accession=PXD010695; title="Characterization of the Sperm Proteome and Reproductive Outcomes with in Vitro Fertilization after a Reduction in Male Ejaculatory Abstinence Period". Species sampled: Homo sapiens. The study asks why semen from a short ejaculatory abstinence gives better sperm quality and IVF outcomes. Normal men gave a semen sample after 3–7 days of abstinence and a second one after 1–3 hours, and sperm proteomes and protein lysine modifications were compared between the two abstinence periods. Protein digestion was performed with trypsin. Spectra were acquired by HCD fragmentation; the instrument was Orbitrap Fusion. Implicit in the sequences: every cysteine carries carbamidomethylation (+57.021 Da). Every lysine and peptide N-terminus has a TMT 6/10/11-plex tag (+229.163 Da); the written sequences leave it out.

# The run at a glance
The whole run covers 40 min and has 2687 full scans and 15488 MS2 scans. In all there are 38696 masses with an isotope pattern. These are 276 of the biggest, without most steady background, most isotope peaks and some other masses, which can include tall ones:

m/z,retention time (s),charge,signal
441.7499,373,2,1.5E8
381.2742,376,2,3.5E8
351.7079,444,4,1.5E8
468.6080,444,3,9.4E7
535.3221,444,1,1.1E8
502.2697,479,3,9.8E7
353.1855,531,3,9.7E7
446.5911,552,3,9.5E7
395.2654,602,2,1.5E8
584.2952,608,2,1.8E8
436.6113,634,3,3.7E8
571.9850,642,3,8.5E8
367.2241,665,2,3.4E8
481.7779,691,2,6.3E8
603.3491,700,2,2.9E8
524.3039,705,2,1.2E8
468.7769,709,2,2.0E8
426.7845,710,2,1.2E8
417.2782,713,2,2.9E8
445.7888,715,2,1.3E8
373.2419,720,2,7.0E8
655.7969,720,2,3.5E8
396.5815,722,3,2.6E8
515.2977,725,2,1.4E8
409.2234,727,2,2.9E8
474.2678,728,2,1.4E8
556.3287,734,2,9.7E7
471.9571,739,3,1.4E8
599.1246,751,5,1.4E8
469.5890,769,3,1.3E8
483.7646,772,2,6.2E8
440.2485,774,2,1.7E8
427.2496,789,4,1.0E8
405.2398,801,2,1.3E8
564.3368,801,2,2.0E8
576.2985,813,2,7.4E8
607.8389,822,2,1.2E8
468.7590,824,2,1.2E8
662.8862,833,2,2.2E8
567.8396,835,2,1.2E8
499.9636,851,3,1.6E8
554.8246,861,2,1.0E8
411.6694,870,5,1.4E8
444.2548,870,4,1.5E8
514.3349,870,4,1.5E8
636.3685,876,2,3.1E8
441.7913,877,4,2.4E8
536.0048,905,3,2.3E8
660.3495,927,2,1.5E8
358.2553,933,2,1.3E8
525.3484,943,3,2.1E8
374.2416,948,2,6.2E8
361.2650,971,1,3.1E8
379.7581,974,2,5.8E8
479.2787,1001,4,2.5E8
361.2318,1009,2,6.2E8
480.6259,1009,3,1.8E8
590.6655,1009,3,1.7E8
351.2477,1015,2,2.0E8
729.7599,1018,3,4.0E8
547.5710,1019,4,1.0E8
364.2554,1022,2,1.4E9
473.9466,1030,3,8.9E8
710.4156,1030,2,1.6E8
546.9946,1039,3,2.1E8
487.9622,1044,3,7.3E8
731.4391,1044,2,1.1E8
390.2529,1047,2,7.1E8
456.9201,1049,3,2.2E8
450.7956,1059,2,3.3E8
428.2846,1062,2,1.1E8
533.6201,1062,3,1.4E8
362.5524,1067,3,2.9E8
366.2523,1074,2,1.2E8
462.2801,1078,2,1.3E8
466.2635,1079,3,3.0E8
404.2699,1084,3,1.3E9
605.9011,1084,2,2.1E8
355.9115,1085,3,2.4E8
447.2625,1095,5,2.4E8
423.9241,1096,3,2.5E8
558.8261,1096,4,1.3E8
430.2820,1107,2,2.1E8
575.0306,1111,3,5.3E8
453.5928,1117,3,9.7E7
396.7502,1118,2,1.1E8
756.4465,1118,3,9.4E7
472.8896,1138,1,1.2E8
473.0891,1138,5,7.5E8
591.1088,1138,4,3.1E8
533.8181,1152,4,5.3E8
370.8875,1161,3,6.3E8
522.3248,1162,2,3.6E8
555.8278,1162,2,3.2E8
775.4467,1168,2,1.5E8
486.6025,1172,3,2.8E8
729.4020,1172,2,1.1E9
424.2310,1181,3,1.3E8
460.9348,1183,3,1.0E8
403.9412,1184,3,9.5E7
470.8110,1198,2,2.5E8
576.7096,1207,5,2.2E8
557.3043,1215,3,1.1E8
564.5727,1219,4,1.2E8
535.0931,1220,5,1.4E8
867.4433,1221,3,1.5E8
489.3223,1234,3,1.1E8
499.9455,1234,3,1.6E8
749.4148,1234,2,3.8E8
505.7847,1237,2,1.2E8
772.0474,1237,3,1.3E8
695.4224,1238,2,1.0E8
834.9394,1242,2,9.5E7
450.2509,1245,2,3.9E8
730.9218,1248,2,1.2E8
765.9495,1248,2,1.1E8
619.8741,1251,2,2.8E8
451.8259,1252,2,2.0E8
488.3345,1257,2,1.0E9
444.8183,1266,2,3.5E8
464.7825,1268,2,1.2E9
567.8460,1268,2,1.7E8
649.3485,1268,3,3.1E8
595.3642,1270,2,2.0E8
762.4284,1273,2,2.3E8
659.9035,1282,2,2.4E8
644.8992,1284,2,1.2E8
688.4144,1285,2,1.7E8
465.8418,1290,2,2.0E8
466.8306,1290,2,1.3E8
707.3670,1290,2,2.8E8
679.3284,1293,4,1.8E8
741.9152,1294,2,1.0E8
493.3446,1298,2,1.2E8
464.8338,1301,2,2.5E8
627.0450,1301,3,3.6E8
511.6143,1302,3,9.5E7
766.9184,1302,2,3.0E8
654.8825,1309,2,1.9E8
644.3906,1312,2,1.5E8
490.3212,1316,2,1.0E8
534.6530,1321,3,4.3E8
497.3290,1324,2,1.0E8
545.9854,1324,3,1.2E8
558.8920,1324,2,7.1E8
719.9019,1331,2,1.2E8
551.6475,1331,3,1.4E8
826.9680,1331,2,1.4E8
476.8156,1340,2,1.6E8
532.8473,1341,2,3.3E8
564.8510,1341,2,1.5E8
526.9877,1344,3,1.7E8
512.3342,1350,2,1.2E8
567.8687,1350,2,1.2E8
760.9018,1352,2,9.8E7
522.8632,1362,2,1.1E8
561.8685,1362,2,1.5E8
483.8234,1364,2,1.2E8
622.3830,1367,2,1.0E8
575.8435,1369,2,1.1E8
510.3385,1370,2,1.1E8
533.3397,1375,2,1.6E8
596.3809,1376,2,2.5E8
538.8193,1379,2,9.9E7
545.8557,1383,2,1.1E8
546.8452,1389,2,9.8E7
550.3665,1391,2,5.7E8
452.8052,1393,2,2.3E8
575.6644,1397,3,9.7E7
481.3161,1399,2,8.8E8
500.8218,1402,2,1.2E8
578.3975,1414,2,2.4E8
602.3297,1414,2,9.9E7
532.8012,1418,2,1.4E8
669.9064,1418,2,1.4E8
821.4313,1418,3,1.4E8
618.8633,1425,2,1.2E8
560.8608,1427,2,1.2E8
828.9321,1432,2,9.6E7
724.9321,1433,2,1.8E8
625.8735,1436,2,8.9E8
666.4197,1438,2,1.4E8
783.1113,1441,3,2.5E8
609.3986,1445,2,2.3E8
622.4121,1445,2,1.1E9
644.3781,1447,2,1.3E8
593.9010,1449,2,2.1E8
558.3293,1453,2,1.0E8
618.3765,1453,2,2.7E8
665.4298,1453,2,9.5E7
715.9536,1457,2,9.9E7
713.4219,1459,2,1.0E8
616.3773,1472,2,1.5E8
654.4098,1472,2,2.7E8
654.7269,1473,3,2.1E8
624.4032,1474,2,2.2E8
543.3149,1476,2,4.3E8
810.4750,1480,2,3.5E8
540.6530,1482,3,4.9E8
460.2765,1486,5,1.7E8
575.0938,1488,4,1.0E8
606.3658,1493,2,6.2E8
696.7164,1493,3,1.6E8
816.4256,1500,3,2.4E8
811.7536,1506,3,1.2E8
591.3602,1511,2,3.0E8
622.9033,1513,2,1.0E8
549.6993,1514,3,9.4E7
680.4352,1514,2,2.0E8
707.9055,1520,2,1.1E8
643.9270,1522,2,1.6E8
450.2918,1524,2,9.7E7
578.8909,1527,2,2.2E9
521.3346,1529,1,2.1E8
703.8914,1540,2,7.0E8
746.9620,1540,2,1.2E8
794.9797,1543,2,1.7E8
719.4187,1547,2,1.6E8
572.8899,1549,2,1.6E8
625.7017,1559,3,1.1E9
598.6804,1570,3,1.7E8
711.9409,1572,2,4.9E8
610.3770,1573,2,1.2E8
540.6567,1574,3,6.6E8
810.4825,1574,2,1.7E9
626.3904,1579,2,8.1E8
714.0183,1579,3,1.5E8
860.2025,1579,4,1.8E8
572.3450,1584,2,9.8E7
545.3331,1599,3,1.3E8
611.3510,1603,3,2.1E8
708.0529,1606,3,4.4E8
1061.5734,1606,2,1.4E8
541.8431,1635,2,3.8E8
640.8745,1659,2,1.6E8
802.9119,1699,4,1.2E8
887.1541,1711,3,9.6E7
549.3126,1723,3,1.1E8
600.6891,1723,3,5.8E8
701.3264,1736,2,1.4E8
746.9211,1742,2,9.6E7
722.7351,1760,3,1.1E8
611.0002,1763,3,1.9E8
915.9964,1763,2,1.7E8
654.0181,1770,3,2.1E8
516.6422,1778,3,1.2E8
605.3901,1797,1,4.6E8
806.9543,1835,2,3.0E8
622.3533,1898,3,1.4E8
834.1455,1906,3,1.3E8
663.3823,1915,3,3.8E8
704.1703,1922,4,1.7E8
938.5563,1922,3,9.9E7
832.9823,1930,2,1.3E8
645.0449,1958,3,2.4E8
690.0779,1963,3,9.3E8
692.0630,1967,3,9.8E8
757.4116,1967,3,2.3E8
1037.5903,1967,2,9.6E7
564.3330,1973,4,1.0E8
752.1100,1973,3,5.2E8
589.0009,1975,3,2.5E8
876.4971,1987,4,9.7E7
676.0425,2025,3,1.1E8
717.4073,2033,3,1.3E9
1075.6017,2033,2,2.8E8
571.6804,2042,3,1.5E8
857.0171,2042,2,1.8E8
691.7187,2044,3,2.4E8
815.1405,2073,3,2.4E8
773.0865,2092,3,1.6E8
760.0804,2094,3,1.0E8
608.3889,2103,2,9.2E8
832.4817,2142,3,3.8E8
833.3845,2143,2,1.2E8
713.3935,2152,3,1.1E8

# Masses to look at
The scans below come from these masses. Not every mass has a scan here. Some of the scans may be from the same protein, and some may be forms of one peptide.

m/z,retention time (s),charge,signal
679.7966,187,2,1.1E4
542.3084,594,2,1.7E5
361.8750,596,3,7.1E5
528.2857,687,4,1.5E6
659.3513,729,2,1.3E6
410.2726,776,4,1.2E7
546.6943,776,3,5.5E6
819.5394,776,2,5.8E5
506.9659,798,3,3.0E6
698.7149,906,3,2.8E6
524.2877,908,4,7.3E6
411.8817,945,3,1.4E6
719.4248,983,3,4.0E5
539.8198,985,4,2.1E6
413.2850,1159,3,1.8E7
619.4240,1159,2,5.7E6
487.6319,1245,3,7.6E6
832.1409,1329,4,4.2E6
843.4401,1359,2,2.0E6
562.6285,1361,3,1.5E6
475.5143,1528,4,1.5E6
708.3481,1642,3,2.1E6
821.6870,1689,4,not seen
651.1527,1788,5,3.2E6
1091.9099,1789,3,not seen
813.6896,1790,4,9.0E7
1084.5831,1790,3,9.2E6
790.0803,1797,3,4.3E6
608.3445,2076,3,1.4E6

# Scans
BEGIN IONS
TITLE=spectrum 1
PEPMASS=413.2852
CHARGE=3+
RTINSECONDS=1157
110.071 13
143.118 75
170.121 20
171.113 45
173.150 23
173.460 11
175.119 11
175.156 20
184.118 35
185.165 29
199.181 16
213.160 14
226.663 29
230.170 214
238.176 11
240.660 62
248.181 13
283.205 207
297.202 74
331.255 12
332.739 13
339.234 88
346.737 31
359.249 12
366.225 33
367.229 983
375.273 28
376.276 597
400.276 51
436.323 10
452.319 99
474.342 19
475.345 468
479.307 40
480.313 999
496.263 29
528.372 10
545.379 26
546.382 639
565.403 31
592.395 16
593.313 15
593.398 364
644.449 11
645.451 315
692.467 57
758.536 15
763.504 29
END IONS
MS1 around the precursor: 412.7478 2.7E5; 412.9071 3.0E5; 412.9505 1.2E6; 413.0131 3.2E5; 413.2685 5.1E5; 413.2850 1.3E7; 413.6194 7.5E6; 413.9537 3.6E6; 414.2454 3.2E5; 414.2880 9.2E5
Peaks accounted for: 376.276 y1; 475.345 y2; 238.176 y2^2+; 546.382 y3; 645.451 y4; 758.536 y5; 367.229 b1; 184.118 b1^2+; 480.313 b2; 240.660 b2^2+; 593.398 b3; 297.202 b3^2+; 692.467 b4; 346.737 b4^2+; 763.504 b5; 359.249 y1-17; 528.372 y3-18; 339.234 a1; 452.319 a2; 565.403 a3; 143.118 internal VA-28; 171.113 internal VA; 185.165 internal IV-28; 213.160 internal IV; 110.071 Imm-H; 230.170 cleaved tag
Possible peptides:
- HIIVAVK (prob. 0.99)
From: Transketolase-like protein 1 (TKTL1, P51854)

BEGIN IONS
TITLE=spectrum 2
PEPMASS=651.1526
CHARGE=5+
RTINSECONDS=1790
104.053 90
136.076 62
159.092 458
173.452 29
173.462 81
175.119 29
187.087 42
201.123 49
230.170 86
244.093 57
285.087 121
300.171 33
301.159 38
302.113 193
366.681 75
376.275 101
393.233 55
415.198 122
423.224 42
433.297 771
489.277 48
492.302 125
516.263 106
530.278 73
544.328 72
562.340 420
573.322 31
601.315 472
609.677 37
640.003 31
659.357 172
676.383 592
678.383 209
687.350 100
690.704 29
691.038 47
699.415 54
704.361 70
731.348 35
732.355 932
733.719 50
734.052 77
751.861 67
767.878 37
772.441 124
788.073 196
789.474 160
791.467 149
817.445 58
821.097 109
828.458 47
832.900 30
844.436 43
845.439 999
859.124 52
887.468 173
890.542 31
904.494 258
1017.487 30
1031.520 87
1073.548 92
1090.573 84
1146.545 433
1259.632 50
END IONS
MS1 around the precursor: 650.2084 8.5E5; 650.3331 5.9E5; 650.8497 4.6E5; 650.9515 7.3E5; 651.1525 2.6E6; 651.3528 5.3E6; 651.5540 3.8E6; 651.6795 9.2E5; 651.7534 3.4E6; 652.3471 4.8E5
Peaks accounted for: 175.119 y1; 489.277 y4; 699.415 y6; 828.458 y7; 609.677 y13^3+; 690.704 y15^3+; 733.719 y16^3+; 788.073 y17^3+; 821.097 y18^3+; 393.233 b1; 492.302 b2; 678.383 b3; 791.467 b4; 890.542 b5; 136.076 Imm-Y; 159.092 Imm-W; 230.170 cleaved tag; 691.038 y15^3+ isotope; 734.052 y16^3+ isotope
Possible peptides:
- YVWLVYEQDRPLKCDEPILSNR (prob. 0.99)
From: Phosphatidylethanolamine-binding protein 1 (PEBP1, P30086)

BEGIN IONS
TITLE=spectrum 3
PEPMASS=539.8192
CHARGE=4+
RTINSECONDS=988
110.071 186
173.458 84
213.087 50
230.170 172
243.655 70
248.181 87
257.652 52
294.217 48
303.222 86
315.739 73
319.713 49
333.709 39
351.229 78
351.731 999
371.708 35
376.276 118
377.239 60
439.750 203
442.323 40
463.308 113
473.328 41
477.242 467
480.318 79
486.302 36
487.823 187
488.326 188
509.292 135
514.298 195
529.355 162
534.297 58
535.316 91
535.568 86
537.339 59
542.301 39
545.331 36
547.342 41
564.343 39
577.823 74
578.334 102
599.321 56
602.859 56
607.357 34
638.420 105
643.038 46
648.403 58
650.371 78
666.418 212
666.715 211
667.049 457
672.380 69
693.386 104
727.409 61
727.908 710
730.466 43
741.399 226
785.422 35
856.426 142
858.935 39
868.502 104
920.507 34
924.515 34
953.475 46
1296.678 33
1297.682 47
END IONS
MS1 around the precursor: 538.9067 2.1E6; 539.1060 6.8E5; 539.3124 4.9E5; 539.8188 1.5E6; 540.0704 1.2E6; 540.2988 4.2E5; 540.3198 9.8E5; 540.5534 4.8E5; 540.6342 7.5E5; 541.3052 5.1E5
Peaks accounted for: 376.276 y1; 480.318 y4^2+; 537.339 y5^2+; 602.859 y6^2+; 727.908 y8^2+; 785.422 y9^2+; 294.217 b1^2+; 351.731 b2^2+; 542.301 b5^2+; 599.321 b6^2+; 535.316 p-18^4+; 535.568 p-17^4+; 230.170 cleaved tag
Possible peptides:
- KN(+0.98)SYMNPEKK (prob. 0.98)
From: Neprilysin (MME, P08473)

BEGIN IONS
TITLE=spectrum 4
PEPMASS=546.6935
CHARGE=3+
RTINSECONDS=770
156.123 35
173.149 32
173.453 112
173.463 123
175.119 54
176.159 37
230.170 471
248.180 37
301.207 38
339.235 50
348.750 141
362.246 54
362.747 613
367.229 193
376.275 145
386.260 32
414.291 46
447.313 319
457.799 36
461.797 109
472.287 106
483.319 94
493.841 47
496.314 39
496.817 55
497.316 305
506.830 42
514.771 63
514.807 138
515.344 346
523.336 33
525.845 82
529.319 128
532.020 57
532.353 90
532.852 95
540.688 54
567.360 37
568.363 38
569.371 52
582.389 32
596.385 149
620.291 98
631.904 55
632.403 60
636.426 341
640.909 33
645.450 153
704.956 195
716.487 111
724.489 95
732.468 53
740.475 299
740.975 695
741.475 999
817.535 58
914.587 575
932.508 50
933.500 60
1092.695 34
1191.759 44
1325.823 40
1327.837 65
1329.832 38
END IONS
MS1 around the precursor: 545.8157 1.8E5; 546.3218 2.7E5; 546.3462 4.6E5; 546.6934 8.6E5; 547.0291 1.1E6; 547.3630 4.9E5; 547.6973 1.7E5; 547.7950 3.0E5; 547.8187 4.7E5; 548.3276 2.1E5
Peaks accounted for: 376.275 y1; 447.313 y2; 645.450 y4; 716.487 y5; 817.535 y6; 914.587 y7; 457.799 y7^2+; 636.426 y8^2+; 367.229 b1; 724.489 b2; 362.747 b2^2+; 461.797 b4^2+; 497.316 b5^2+; 1092.695 b6; 1191.759 b7; 596.385 b7^2+; 631.904 b8^2+; 339.235 a1; 540.688 p-18^3+; 230.170 cleaved tag; 632.403 b8^2+ isotope
Possible peptides:
- HKPTAVVAK (prob. 0.99)
From: Transketolase-like protein 1 (TKTL1, P51854)

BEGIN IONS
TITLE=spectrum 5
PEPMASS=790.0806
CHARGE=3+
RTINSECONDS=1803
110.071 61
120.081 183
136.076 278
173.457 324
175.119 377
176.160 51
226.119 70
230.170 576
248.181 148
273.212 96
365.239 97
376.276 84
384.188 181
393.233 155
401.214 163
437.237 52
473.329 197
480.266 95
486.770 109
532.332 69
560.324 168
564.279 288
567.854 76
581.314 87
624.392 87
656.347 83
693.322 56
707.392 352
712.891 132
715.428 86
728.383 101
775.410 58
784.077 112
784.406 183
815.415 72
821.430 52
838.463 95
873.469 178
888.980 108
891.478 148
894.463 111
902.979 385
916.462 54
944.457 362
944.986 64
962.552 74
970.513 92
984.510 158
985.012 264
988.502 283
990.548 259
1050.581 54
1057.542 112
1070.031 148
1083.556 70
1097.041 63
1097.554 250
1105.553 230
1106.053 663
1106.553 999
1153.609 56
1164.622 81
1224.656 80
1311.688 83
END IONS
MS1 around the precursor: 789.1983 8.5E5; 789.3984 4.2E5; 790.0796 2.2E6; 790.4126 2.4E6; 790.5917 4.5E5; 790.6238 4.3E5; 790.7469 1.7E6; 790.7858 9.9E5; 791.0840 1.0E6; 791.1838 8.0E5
Peaks accounted for: 175.119 y1; 401.214 y3; 564.279 y4; 693.322 y5; 1050.581 y6; 1164.622 y7; 1311.688 y8; 656.347 y8^2+; 712.891 y9^2+; 894.463 y12^2+; 944.986 y13^2+; 988.502 y14^2+; 393.233 b1; 480.266 b2; 581.314 b3; 728.383 b4; 815.415 b5; 944.457 b6; 1057.542 b7; 838.463 b10^2+; 902.979 b11^2+; 984.510 b12^2+; 1097.554 b14^2+; 384.188 y3-17; 365.239 a1; 916.462 a6; 784.077 p-18^3+; 784.406 p-17^3+; 120.081 Imm-F; 136.076 Imm-Y; 230.170 cleaved tag; 985.012 b12^2+ isotope
Possible peptides:
- YSTFSEIFNKEYPER (prob. 0.99)
From: Transketolase-like protein 1 (TKTL1, P51854)

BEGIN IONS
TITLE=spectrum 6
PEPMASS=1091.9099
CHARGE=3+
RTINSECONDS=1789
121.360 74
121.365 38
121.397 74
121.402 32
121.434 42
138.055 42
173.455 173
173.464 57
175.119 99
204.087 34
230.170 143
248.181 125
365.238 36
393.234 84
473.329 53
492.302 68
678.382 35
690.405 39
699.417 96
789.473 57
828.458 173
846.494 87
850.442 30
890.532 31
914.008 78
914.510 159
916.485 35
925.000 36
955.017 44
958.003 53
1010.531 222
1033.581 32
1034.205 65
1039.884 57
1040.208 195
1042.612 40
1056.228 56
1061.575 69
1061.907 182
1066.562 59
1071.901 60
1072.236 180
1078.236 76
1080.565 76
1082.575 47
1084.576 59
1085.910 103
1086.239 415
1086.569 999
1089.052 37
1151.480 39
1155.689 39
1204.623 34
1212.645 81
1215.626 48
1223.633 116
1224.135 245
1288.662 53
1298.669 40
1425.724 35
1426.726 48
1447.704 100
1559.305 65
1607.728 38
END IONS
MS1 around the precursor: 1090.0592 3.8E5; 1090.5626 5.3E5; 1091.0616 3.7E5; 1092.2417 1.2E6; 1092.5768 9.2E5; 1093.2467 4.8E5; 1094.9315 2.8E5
Peaks accounted for: 175.119 y1; 699.417 y6; 828.458 y7; 925.000 y13^2+; 1298.669 y19^2+; 393.234 b1; 492.302 b2; 678.382 b3; 890.532 b5; 1425.724 b9; 1223.633 b15^2+; 916.485 y13-17^2+; 365.238 a1; 1085.910 p-18^3+; 1086.239 p-17^3+; 230.170 cleaved tag; 1086.569 p-17^3+ isotope; 1224.135 b15^2+ isotope; 1426.726 b9 isotope
Possible peptides:
- YVWLVYEQDRPLKCDEPILSNR with a sodium ion in place of a proton (+21.982 Da); the site is not settled (prob. 0.40)
From: Phosphatidylethanolamine-binding protein 1 (PEBP1, P30086), if the peptide is right

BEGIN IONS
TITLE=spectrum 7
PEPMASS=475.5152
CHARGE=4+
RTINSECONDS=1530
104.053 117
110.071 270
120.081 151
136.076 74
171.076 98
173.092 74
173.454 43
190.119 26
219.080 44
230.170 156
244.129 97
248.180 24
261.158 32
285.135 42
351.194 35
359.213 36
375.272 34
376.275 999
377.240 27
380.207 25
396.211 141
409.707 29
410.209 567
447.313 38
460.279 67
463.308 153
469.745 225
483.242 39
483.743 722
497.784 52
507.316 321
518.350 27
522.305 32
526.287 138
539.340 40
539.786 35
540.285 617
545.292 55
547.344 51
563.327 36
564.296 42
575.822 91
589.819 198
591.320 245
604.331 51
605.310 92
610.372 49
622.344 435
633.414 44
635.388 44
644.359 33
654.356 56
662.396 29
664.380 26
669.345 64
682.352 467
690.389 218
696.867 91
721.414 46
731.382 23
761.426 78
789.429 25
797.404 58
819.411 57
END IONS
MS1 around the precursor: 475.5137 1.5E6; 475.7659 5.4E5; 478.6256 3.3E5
Peaks accounted for: 376.275 y1; 507.316 y2; 622.344 y3; 721.414 y4; 359.213 b1; 545.292 b2; 682.352 b3; 819.411 b4; 410.209 b4^2+; 483.743 b5^2+; 540.285 b6^2+; 589.819 b7^2+; 696.867 b9^2+; 604.331 y3-18; 654.356 a3; 261.158 internal FL; 285.135 internal HF; 104.053 Imm-M; 110.071 Imm-H; 120.081 Imm-F; 230.170 cleaved tag
Possible peptides:
- EWHHFLVVN(+0.98)MK (prob. 0.99)
From: Phosphatidylethanolamine-binding protein 1 (PEBP1, P30086)

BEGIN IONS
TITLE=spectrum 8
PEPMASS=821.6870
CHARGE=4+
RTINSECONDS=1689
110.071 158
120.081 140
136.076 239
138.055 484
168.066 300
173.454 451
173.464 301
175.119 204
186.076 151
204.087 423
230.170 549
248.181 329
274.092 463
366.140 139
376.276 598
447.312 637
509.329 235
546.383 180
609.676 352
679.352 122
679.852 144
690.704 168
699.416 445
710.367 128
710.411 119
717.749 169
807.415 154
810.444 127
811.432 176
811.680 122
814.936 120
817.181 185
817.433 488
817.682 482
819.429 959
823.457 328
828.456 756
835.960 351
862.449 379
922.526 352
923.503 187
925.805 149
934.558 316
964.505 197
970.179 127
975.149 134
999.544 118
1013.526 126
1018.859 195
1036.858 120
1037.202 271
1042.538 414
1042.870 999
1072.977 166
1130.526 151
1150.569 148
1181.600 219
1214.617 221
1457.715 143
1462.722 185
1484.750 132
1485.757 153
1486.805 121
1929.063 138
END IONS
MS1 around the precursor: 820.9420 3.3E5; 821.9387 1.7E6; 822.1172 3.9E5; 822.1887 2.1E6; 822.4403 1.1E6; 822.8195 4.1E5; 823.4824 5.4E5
Compared with scan 2, the neutral mass is about 31.99 Da heavier. The peaks in common include scan 2's y1, y6, y7, y13^3+ and y15^3+. Moved by the same mass: that scan's b3 to 710.367, b4 to 823.457, b5 to 922.526.
Peaks accounted for: 175.119 y1; 699.416 y6; 828.456 y7; 835.960 y12^2+; 609.676 y13^3+; 690.704 y15^3+; 1181.600 y17^2+; 964.505 y21^3+; 710.367 b3; 823.457 b4; 922.526 b5; 1457.715 b9; 807.415 b10^2+; 819.429 b15^3+; 862.449 b16^3+; 970.179 b19^3+; 1037.202 b21^3+; 810.444 y7-18; 811.432 y7-17; 817.181 p-18^4+; 817.433 p-17^4+; 136.076 Imm-Y; 230.170 cleaved tag; 817.682 p-17^4+ isotope
Possible peptides:
- YVW(+31.99)LVYEQDRPLKCDEPILSNR (prob. 0.85)
From: Phosphatidylethanolamine-binding protein 1 (PEBP1, P30086)

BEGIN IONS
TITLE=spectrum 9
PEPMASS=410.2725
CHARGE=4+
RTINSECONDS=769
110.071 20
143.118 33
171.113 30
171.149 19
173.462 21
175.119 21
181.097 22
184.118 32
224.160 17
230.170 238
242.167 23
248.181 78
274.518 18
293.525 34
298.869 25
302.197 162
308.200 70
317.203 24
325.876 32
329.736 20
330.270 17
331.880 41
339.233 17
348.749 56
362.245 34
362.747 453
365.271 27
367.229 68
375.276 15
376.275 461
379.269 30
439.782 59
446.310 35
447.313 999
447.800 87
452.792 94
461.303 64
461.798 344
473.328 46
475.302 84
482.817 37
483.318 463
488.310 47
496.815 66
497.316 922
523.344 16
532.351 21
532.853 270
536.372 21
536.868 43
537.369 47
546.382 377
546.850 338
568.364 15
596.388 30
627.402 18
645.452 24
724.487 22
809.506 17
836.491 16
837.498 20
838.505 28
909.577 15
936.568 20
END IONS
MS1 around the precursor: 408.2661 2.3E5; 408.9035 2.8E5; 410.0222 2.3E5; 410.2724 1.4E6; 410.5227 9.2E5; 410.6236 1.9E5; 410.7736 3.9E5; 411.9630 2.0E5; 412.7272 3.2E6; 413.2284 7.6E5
The same neutral mass as scan 4, at another charge and at about the same time. Recurring here: scan 4's b2, b2^2+, b4^2+, b5^2+, b7^2+, y1, y2 and y4.
Peaks accounted for: 376.275 y1; 447.313 y2; 224.160 y2^2+; 546.382 y3; 645.452 y4; 367.229 b1; 184.118 b1^2+; 724.487 b2; 362.747 b2^2+; 242.167 b2^3+; 274.518 b3^3+; 461.798 b4^2+; 308.200 b4^3+; 497.316 b5^2+; 331.880 b5^3+; 546.850 b6^2+; 596.388 b7^2+; 452.792 b4-18^2+; 488.310 b5-18^2+; 339.233 a1; 143.118 internal AV-28; 171.113 internal AV; 627.402 internal KPTA; 110.071 Imm-H; 230.170 cleaved tag
Possible peptides:
- HKPTAVVAK (prob. 0.99)
From: Transketolase-like protein 1 (TKTL1, P51854)

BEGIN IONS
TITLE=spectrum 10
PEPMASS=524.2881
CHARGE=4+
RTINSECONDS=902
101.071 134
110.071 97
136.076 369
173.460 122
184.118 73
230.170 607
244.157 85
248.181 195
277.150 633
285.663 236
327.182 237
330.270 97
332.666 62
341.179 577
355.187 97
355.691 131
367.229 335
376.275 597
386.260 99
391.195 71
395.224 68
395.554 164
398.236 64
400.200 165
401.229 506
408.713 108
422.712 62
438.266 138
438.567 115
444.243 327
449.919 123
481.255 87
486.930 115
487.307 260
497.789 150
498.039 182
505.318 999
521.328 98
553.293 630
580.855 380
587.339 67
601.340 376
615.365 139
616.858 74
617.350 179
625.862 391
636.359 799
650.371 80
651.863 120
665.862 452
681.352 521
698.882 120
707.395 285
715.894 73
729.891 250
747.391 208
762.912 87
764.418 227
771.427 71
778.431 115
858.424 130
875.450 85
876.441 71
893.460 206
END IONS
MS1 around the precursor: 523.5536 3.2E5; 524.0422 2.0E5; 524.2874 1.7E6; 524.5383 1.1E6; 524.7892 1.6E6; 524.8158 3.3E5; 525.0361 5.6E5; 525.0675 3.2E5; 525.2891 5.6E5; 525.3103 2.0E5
Peaks accounted for: 376.275 y1; 505.318 y2; 636.359 y3; 764.418 y4; 893.460 y5; 625.862 y6^2+; 707.395 y7^2+; 771.427 y8^2+; 367.229 b1; 184.118 b1^2+; 438.266 b2; 553.293 b3; 277.150 b3^2+; 681.352 b4; 341.179 b4^2+; 422.712 b5^2+; 601.340 b6^2+; 401.229 b6^3+; 665.862 b7^2+; 444.243 b7^3+; 729.891 b8^2+; 486.930 b8^3+; 487.307 y2-18; 244.157 y2-18^2+; 747.391 y4-17; 875.450 y5-18; 876.441 y5-17; 616.858 y6-18^2+; 617.350 y6-17^2+; 698.882 y7-17^2+; 762.912 y8-17^2+; 332.666 b4-17^2+; 521.328 internal YK; 615.365 internal KEQ; 650.371 internal YKE; 778.431 internal QYKE; 101.071 Imm-Q; 110.071 Imm-H; 136.076 Imm-Y; 230.170 cleaved tag
Possible peptides:
- HADQYKEQMEK (prob. 0.99)
From: Myosin-10 (MYH10, P35580)

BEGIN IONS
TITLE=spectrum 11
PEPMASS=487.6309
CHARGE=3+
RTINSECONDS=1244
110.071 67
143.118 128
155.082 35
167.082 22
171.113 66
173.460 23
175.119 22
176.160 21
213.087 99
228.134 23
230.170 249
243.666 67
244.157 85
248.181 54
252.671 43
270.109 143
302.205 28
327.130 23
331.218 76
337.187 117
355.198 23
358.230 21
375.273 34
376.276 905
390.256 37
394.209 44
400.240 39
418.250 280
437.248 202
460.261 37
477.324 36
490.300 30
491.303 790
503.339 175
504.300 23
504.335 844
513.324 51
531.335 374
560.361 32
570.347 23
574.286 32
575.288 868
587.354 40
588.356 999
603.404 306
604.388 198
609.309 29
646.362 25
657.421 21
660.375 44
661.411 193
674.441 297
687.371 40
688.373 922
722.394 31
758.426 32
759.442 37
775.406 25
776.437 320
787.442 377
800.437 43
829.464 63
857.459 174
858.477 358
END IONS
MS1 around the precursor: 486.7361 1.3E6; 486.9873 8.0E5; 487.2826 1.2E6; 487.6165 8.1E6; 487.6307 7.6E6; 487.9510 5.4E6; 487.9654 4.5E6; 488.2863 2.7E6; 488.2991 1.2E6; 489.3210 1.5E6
Peaks accounted for: 376.276 y1; 504.335 y2; 252.671 y2^2+; 603.404 y3; 302.205 y3^2+; 674.441 y4; 331.218 b1; 460.261 b2; 575.288 b3; 688.373 b4; 787.442 b5; 858.477 b6; 244.157 y2-17^2+; 660.375 a4; 759.442 a5; 143.118 internal VA-28; 171.113 internal VA; 228.134 internal VQ; 230.170 cleaved tag
Possible peptides:
- TEDIVAVQK (prob. 0.99)
From: Neprilysin (MME, P08473)

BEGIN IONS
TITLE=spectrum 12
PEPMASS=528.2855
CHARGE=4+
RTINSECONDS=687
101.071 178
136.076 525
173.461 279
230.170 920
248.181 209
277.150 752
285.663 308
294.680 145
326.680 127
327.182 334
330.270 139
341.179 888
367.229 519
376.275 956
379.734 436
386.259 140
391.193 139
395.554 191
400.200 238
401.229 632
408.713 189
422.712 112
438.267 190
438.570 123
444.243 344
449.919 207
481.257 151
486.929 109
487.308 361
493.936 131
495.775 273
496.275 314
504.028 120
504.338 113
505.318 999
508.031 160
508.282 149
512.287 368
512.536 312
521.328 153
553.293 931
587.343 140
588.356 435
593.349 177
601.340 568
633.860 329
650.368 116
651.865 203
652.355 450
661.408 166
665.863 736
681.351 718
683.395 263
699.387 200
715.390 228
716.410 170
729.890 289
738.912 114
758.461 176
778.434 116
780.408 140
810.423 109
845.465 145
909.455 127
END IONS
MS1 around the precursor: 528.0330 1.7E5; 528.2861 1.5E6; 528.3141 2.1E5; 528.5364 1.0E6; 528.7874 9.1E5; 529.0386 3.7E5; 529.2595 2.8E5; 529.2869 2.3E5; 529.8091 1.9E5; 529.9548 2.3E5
Against scan 10, the neutral mass is about 15.99 Da heavier. The peaks in common include scan 10's b6^2+, b6^3+, b7^2+, b7^3+, b8^2+, b8^3+, y1 and y2. Moved by the same mass, divided by the ion's charge: that scan's y3 to 652.355, y4 to 780.408, y5 to 909.455, y6^2+ to 633.860, y7^2+ to 715.390.
Peaks accounted for: 376.275 y1; 505.318 y2; 652.355 y3; 326.680 y3^2+; 780.408 y4; 909.455 y5; 633.860 y6^2+; 715.390 y7^2+; 367.229 b1; 438.267 b2; 553.293 b3; 277.150 b3^2+; 681.351 b4; 341.179 b4^2+; 422.712 b5^2+; 601.340 b6^2+; 401.229 b6^3+; 665.863 b7^2+; 444.243 b7^3+; 729.890 b8^2+; 486.929 b8^3+; 487.308 y2-18; 588.356 y3-64; 294.680 y3-64^2+; 716.410 y4-64; 683.395 y7-64^2+; 512.287 p-64^4+; 521.328 internal YK; 650.368 internal YKE; 778.434 internal QYKE; 101.071 Imm-Q; 136.076 Imm-Y; 230.170 cleaved tag; 512.536 p-64^4+ isotope
Possible peptides:
- HADQYKEQM(+15.99)EK (prob. 0.99)
From: Myosin-10 (MYH10, P35580)

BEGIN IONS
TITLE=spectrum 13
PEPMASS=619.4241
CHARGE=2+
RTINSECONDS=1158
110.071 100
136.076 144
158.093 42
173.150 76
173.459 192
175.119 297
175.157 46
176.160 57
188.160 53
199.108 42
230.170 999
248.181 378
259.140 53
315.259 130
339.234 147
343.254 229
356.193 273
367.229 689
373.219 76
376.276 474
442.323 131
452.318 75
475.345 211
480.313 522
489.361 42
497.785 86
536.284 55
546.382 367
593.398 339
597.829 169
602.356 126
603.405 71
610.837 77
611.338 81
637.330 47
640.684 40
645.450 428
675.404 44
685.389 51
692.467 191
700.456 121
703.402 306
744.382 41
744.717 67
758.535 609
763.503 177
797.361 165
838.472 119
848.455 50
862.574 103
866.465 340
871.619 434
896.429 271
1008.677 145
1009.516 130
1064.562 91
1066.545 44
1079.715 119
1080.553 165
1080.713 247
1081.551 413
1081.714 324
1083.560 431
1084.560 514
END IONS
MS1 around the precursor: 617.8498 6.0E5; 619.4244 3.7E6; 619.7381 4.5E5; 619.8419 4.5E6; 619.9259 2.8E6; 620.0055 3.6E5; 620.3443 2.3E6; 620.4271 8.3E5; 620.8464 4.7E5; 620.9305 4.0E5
Same neutral mass as scan 1, at another charge and at about the same time. Recurring here: that scan's b3, b4, b5, y1, y2, y3, y4 and y5.
Peaks accounted for: 376.276 y1; 475.345 y2; 546.382 y3; 645.450 y4; 758.535 y5; 871.619 y6; 367.229 b1; 480.313 b2; 593.398 b3; 692.467 b4; 763.503 b5; 862.574 b6; 339.234 a1; 452.318 a2; 110.071 Imm-H; 230.170 cleaved tag
Possible peptides:
- HIIVAVK (prob. 0.99)
From: Transketolase-like protein 1 (TKTL1, P51854)
Probably co-isolated: LVCTYPTR, charge 2, m/z 619.84; its peaks: 175.119 y1; 373.219 y3; 442.323 b2; 536.284 y4; 602.356 b3; 637.330 y5; 703.402 b4; 797.361 y6; 866.465 b5; 896.429 y7; 1064.562 b7

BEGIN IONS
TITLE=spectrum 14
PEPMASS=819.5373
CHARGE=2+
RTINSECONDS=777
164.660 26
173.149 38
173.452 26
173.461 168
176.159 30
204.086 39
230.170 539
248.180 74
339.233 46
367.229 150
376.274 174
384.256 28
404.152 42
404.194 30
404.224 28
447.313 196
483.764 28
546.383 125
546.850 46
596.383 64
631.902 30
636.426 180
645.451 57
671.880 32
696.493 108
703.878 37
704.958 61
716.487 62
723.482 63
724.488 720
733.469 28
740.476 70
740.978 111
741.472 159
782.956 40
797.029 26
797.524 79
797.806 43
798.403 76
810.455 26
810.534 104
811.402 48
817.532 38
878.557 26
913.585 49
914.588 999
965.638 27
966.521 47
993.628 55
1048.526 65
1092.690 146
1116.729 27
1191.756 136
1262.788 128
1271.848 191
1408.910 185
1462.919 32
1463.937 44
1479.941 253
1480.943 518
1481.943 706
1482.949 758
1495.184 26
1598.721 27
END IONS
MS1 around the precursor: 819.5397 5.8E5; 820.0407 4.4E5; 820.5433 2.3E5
The same neutral mass as scan 9, in a different charge state and at about the same time. Shared peaks include scan 9's b1, b2, b6^2+, b7^2+, y1, y2, y3 and y4.
Peaks accounted for: 376.274 y1; 447.313 y2; 546.383 y3; 645.451 y4; 716.487 y5; 817.532 y6; 914.588 y7; 1271.848 y8; 636.426 y8^2+; 367.229 b1; 724.488 b2; 993.628 b5; 1092.690 b6; 546.850 b6^2+; 1191.756 b7; 596.383 b7^2+; 1262.788 b8; 631.902 b8^2+; 339.233 a1; 696.493 a2; 810.534 p-18^2+; 230.170 cleaved tag
Possible peptides:
- HKPTAVVAK (prob. 0.99)
From: Transketolase-like protein 1 (TKTL1, P51854)

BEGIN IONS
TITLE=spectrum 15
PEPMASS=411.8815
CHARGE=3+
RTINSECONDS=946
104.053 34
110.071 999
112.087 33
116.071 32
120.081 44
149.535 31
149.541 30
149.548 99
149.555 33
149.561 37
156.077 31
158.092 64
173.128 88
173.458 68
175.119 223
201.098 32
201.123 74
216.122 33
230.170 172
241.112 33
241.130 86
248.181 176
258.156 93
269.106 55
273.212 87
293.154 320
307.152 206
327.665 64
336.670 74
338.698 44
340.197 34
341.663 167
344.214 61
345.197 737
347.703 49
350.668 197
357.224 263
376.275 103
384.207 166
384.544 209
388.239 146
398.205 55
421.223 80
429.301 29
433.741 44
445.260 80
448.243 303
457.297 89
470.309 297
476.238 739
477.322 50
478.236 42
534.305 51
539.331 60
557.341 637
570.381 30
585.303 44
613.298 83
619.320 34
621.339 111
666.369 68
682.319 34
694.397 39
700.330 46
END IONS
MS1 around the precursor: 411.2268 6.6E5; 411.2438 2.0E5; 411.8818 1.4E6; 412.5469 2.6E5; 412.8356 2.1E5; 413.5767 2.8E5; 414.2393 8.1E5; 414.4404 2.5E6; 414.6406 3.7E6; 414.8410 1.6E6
Peaks accounted for: 175.119 y1; 421.223 y3; 534.305 y4; 621.339 y5; 345.197 b1; 476.238 b2; 613.298 b3; 307.152 b3^2+; 700.330 b4; 350.668 b4^2+; 158.092 y1-17; 258.156 y2-64; 357.224 y3-64; 470.309 y4-64; 557.341 y5-64; 694.397 y6-64; 682.319 b4-18; 341.663 b4-18^2+; 398.205 b5-18^2+; 448.243 a2; 585.303 a3; 173.128 internal SL-28; 201.123 internal SL; 241.112 internal MH-28; 269.106 internal MH; 104.053 Imm-M; 110.071 Imm-H; 112.087 Imm-R-17; 230.170 cleaved tag
Possible peptides:
- DMHSLVM(+15.99)R (prob. 0.99)
From: SPRY domain-containing protein 7 (SPRYD7, Q5W111)

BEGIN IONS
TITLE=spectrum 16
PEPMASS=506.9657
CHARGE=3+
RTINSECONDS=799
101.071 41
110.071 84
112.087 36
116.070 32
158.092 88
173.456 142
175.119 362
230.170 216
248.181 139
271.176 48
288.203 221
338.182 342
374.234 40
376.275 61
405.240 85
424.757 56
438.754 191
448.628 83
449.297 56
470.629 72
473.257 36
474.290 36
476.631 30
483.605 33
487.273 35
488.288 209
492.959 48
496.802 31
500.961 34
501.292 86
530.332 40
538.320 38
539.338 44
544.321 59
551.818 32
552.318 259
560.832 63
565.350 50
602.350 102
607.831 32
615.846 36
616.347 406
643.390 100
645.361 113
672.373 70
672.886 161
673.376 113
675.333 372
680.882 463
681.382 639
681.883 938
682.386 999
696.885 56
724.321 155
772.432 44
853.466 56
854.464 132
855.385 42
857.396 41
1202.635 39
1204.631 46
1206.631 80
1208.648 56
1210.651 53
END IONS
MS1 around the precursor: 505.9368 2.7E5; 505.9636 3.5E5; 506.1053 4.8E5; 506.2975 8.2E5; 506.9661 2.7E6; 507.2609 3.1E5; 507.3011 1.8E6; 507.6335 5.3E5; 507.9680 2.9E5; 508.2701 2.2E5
Peaks accounted for: 175.119 y1; 288.203 y2; 544.321 y4; 643.390 y5; 772.432 y6; 565.350 y7^2+; 374.234 b2^2+; 438.754 b3^2+; 488.288 b4^2+; 552.318 b5^2+; 616.347 b6^2+; 672.886 b7^2+; 158.092 y1-17; 271.176 y2-17; 607.831 b6-17^2+; 500.961 p-18^3+; 501.292 p-17^3+; 101.071 Imm-Q; 112.087 Imm-R-17; 230.170 cleaved tag
Possible peptides:
- CKEVQQIR (prob. 0.99)
From: Microtubule-associated protein 1 light chain 3 alpha (MAP1LC3A, Q9H492)

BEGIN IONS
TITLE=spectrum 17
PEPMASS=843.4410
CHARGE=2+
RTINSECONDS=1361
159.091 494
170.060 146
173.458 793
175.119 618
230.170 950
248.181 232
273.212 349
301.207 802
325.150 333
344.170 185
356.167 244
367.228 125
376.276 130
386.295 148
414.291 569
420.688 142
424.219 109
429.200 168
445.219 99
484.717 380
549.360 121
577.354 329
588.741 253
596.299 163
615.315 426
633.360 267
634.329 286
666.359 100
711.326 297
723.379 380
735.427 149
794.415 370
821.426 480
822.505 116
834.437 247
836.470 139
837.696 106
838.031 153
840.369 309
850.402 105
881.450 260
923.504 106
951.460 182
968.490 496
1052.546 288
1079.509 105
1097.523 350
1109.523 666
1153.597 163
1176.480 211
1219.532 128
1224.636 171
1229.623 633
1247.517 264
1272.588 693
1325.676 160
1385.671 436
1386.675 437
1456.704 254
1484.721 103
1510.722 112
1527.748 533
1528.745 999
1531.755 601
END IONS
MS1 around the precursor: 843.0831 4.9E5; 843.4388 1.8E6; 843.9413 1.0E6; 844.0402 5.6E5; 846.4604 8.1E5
Peaks accounted for: 175.119 y1; 634.329 y5; 850.402 y7; 951.460 y8; 1109.523 y10; 1272.588 y11; 1385.671 y12; 301.207 b1; 414.291 b2; 577.354 b3; 735.427 b5; 836.470 b6; 923.504 b7; 1052.546 b8; 1153.597 b9; 1224.636 b10; 1325.676 b11; 344.170 y2-17; 445.219 y3-17; 273.212 a1; 386.295 a2; 549.360 a3; 834.437 p-18^2+; 159.091 Imm-W; 230.170 cleaved tag; 1386.675 y12 isotope
Possible peptides:
- ALYGTTSETATWR (prob. 0.99)
From: Neprilysin (MME, P08473)

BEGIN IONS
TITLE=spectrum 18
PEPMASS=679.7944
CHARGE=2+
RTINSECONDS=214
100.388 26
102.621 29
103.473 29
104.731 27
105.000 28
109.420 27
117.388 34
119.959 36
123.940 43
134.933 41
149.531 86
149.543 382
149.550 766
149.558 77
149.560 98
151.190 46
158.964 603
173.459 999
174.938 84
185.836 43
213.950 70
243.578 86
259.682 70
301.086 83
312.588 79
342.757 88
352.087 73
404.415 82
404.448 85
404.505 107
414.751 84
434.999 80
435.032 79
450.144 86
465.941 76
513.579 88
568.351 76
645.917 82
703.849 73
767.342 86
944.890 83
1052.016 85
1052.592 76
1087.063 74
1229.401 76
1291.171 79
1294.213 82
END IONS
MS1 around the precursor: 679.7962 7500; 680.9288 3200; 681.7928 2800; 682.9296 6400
Peaks accounted for: no assignments
Possible peptides: no reliable match

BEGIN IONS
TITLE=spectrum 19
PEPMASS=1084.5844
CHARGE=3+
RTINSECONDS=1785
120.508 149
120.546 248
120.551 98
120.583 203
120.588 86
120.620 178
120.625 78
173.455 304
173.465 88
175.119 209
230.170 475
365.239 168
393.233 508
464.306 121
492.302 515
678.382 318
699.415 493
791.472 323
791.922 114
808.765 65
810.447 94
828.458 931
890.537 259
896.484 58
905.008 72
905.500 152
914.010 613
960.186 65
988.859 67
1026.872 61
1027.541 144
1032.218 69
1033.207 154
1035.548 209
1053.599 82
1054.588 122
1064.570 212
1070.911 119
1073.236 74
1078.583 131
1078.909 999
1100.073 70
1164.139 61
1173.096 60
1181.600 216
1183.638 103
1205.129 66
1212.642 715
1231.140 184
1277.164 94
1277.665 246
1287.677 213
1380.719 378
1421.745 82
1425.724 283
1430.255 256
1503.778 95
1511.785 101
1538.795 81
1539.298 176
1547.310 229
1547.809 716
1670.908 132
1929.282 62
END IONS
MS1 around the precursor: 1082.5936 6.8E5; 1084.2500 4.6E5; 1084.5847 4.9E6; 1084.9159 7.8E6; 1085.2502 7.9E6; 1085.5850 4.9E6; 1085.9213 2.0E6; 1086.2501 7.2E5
The same neutral mass as scan 2, in a different charge state and at about the same time. The peaks in common include that scan's b1, b2, b3, b4, b5, y1, y6 and y7.
Peaks accounted for: 175.119 y1; 699.415 y6; 828.458 y7; 1670.908 y12; 914.010 y13^2+; 1035.548 y15^2+; 1100.073 y16^2+; 1181.600 y17^2+; 1231.140 y18^2+; 1287.677 y19^2+; 1380.719 y20^2+; 1430.255 y21^2+; 393.233 b1; 492.302 b2; 678.382 b3; 791.472 b4; 890.537 b5; 1053.599 b6; 1425.724 b9; 896.484 b12^2+; 1212.642 b15^2+; 1277.164 b16^2+; 1539.298 b21^2+; 810.447 y7-18; 905.008 y13-18^2+; 905.500 y13-17^2+; 1173.096 y17-17^2+; 1421.745 y21-17^2+; 365.239 a1; 464.306 a2; 1078.583 p-18^3+; 1078.909 p-17^3+; 230.170 cleaved tag; 1277.665 b16^2+ isotope
Possible peptides:
- YVWLVYEQDRPLKCDEPILSNR (prob. 0.99)
From: Phosphatidylethanolamine-binding protein 1 (PEBP1, P30086)

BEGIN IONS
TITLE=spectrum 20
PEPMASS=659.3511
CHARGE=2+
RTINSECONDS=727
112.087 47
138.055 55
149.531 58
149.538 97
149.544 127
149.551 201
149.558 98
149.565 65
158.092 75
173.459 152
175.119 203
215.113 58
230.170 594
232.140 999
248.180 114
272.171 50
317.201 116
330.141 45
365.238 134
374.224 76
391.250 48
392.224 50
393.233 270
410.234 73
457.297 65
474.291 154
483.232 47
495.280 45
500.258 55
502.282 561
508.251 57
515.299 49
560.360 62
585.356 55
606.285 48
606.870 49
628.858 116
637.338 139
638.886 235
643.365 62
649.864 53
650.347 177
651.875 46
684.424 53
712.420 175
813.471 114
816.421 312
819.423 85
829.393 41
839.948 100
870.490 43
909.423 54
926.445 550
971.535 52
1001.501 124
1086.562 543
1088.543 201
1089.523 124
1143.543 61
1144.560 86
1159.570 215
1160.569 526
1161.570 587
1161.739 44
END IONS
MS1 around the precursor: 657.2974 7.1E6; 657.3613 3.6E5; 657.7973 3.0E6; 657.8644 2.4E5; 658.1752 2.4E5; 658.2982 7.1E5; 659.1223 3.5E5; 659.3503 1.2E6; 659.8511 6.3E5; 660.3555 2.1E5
Peaks accounted for: 175.119 y1; 232.140 y2; 606.285 y6; 816.421 y8; 1001.501 y10; 317.201 b1; 374.224 b2; 502.282 b3; 712.420 b5; 813.471 b6; 870.490 b7; 971.535 b8; 1086.562 b9; 158.092 y1-17; 215.113 y2-17; 330.141 y3-17; 474.291 a3; 684.424 a5; 650.347 p-18^2+; 112.087 Imm-R-17; 230.170 cleaved tag
Possible peptides:
- SGQPLTGTN(+0.98)GR (prob. 0.99)
From: Myotubularin-related protein 9 (MTMR9, Q96QG7)

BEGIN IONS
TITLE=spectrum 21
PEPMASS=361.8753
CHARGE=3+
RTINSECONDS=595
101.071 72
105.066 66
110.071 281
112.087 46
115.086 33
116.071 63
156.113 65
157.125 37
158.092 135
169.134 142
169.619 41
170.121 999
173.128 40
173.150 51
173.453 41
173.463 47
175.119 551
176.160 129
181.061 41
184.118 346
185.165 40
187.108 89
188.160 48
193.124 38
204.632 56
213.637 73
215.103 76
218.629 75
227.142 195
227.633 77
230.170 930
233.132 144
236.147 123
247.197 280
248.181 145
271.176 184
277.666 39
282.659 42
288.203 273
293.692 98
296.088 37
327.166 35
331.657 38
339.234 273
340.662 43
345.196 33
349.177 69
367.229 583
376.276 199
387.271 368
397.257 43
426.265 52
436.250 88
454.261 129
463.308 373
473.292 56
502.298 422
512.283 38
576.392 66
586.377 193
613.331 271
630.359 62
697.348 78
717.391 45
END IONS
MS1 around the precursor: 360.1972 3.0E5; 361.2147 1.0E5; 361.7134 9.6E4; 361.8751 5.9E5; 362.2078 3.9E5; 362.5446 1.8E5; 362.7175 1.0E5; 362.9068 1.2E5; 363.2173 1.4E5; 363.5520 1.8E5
Peaks accounted for: 175.119 y1; 288.203 y2; 387.271 y3; 502.298 y4; 630.359 y5; 717.391 y6; 367.229 b1; 184.118 b1^2+; 454.261 b2; 227.633 b2^2+; 697.348 b4; 349.177 b4^2+; 158.092 y1-17; 271.176 y2-17; 613.331 y5-17; 436.250 b2-18; 218.629 b2-18^2+; 282.659 b3-18^2+; 340.662 b4-17^2+; 339.234 a1; 426.265 a2; 187.108 internal DV-28; 215.103 internal DV; 101.071 Imm-Q; 110.071 Imm-H; 112.087 Imm-R-17; 230.170 cleaved tag
Possible peptides:
- HSQDVLR (prob. 0.99)
From: Calcium-dependent secretion activator 1 (CADPS, Q9ULU8)

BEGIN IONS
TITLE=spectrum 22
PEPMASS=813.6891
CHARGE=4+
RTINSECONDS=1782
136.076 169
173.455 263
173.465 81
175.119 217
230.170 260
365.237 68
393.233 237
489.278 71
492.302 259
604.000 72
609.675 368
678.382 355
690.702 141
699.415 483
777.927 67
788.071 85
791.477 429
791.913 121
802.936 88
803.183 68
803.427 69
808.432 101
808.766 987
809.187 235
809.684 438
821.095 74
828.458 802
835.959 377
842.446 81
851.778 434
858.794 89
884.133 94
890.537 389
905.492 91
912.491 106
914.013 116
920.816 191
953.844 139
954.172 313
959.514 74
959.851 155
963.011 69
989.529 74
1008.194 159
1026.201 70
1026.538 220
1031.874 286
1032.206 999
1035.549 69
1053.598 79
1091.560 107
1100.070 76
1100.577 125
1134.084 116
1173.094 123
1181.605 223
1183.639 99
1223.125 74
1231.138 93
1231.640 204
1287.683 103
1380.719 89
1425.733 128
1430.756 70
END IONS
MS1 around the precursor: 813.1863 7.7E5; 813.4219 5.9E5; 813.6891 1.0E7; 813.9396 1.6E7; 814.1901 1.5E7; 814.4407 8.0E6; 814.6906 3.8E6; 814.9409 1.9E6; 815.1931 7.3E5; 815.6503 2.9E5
The same neutral mass as scan 2, at another charge and at about the same time. Recurring here: scan 2's y1, y4, y6, y7, y13^3+, y15^3+, y17^3+ and y18^3+.
Peaks accounted for: 175.119 y1; 489.278 y4; 699.415 y6; 828.458 y7; 835.959 y12^2+; 914.013 y13^2+; 609.675 y13^3+; 1035.549 y15^2+; 690.702 y15^3+; 1100.070 y16^2+; 1181.605 y17^2+; 788.071 y17^3+; 1231.138 y18^2+; 821.095 y18^3+; 1287.683 y19^2+; 858.794 y19^3+; 1380.719 y20^2+; 920.816 y20^3+; 953.844 y21^3+; 393.233 b1; 492.302 b2; 678.382 b3; 890.537 b5; 1053.598 b6; 1425.733 b9; 808.766 b15^3+; 851.778 b16^3+; 884.133 b17^3+; 959.514 b19^3+; 1026.538 b21^3+; 905.492 y13-17^2+; 963.011 y14-17^2+; 1091.560 y16-17^2+; 1173.094 y17-17^2+; 365.237 a1; 809.187 p-18^4+; 136.076 Imm-Y; 230.170 cleaved tag; 954.172 y21^3+ isotope; 959.851 b19^3+ isotope; 1100.577 y16^2+ isotope; 1231.640 y18^2+ isotope
Possible peptides:
- YVWLVYEQDRPLKCDEPILSNR (prob. 0.99)
From: Phosphatidylethanolamine-binding protein 1 (PEBP1, P30086)

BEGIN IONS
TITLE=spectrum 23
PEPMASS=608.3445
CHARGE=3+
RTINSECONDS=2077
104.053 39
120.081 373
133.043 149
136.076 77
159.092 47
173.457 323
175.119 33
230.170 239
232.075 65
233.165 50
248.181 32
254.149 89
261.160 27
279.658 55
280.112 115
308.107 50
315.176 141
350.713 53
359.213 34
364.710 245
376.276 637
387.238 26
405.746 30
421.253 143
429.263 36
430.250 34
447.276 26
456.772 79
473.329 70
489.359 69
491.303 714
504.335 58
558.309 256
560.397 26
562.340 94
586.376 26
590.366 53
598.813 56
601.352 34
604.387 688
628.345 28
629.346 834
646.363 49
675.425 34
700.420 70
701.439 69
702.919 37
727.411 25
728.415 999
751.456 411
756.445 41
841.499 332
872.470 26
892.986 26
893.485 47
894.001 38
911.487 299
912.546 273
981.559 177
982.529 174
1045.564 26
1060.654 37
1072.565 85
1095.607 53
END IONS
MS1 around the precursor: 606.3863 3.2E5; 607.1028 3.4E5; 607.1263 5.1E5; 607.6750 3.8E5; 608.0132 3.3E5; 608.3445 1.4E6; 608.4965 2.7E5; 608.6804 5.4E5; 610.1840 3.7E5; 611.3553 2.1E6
Peaks accounted for: 376.276 y1; 491.303 y2; 604.387 y3; 751.456 y4; 911.487 y5; 982.529 y6; 1095.607 y7; 359.213 b1; 430.250 b2; 558.309 b3; 629.346 b4; 728.415 b5; 841.499 b6; 1072.565 b8; 586.376 y3-18; 601.352 a4; 700.420 a5; 232.075 internal AC; 233.165 internal FL-28; 261.160 internal FL; 280.112 internal CF-28; 308.107 internal CF; 120.081 Imm-F; 133.043 Imm-C(cam); 230.170 cleaved tag
Possible peptides:
- EAQAVLACFLDK (prob. 0.99)
From: High affinity cAMP-specific and IBMX-insensitive 3',5'-cyclic phosphodiesterase 8A (PDE8A, O60658)

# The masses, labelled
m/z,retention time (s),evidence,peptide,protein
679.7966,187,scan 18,unlabelled,-
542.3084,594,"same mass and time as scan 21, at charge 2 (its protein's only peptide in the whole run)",HSQDVLR,CADPS (rests on one peptide)
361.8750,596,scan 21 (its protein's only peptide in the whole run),HSQDVLR,CADPS (rests on one peptide)
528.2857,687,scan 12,HADQYKEQM(+15.99)EK,MYH10
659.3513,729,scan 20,SGQPLTGTN(+0.98)GR,MTMR9
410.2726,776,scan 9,HKPTAVVAK,TKTL1
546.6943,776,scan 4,HKPTAVVAK,TKTL1
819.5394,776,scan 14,HKPTAVVAK,TKTL1
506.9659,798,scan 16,CKEVQQIR,MAP1LC3A
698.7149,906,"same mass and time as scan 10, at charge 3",HADQYKEQMEK,MYH10
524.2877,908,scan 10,HADQYKEQMEK,MYH10
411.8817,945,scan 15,DMHSLVM(+15.99)R,SPRYD7
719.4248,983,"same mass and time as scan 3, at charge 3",KN(+0.98)SYMNPEKK,MME
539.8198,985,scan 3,KN(+0.98)SYMNPEKK,MME
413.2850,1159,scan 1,HIIVAVK,TKTL1
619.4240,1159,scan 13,HIIVAVK,TKTL1
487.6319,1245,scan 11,TEDIVAVQK,MME
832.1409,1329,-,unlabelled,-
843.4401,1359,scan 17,ALYGTTSETATWR,MME
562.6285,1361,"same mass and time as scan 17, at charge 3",ALYGTTSETATWR,MME
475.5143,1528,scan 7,EWHHFLVVN(+0.98)MK,PEBP1
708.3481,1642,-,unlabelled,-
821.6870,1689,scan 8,YVW(+31.99)LVYEQDRPLKCDEPILSNR,PEBP1
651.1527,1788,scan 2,YVWLVYEQDRPLKCDEPILSNR,PEBP1
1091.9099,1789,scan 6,"YVWLVYEQDRPLKCDEPILSNR and a sodium ion in place of a proton (+21.982 Da), position not fixed by the fragments (only a guess)","PEBP1, if the peptide is right"
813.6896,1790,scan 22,YVWLVYEQDRPLKCDEPILSNR,PEBP1
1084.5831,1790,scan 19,YVWLVYEQDRPLKCDEPILSNR,PEBP1
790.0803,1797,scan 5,YSTFSEIFNKEYPER,TKTL1
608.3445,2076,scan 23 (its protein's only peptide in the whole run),EAQAVLACFLDK,PDE8A (rests on one peptide)

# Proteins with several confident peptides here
- Scans 1, 4, 5, 9, 13 and 14: 3 peptides of Transketolase-like protein 1 (TKTL1, P51854). These scans cover residues 207-215, 318-332 and 585-591 of its 596 residues.
- Scans 2, 7, 8, 19 and 22: 2 peptides of Phosphatidylethanolamine-binding protein 1 (PEBP1, P30086). These scans cover residues 83-93 and 120-141 of its 187 residues. Scan 6 may belong here too.
- Scans 3, 11 and 17: 3 peptides of Neprilysin (MME, P08473). These scans cover residues 127-135, 397-409 and 737-746 of its 750 residues.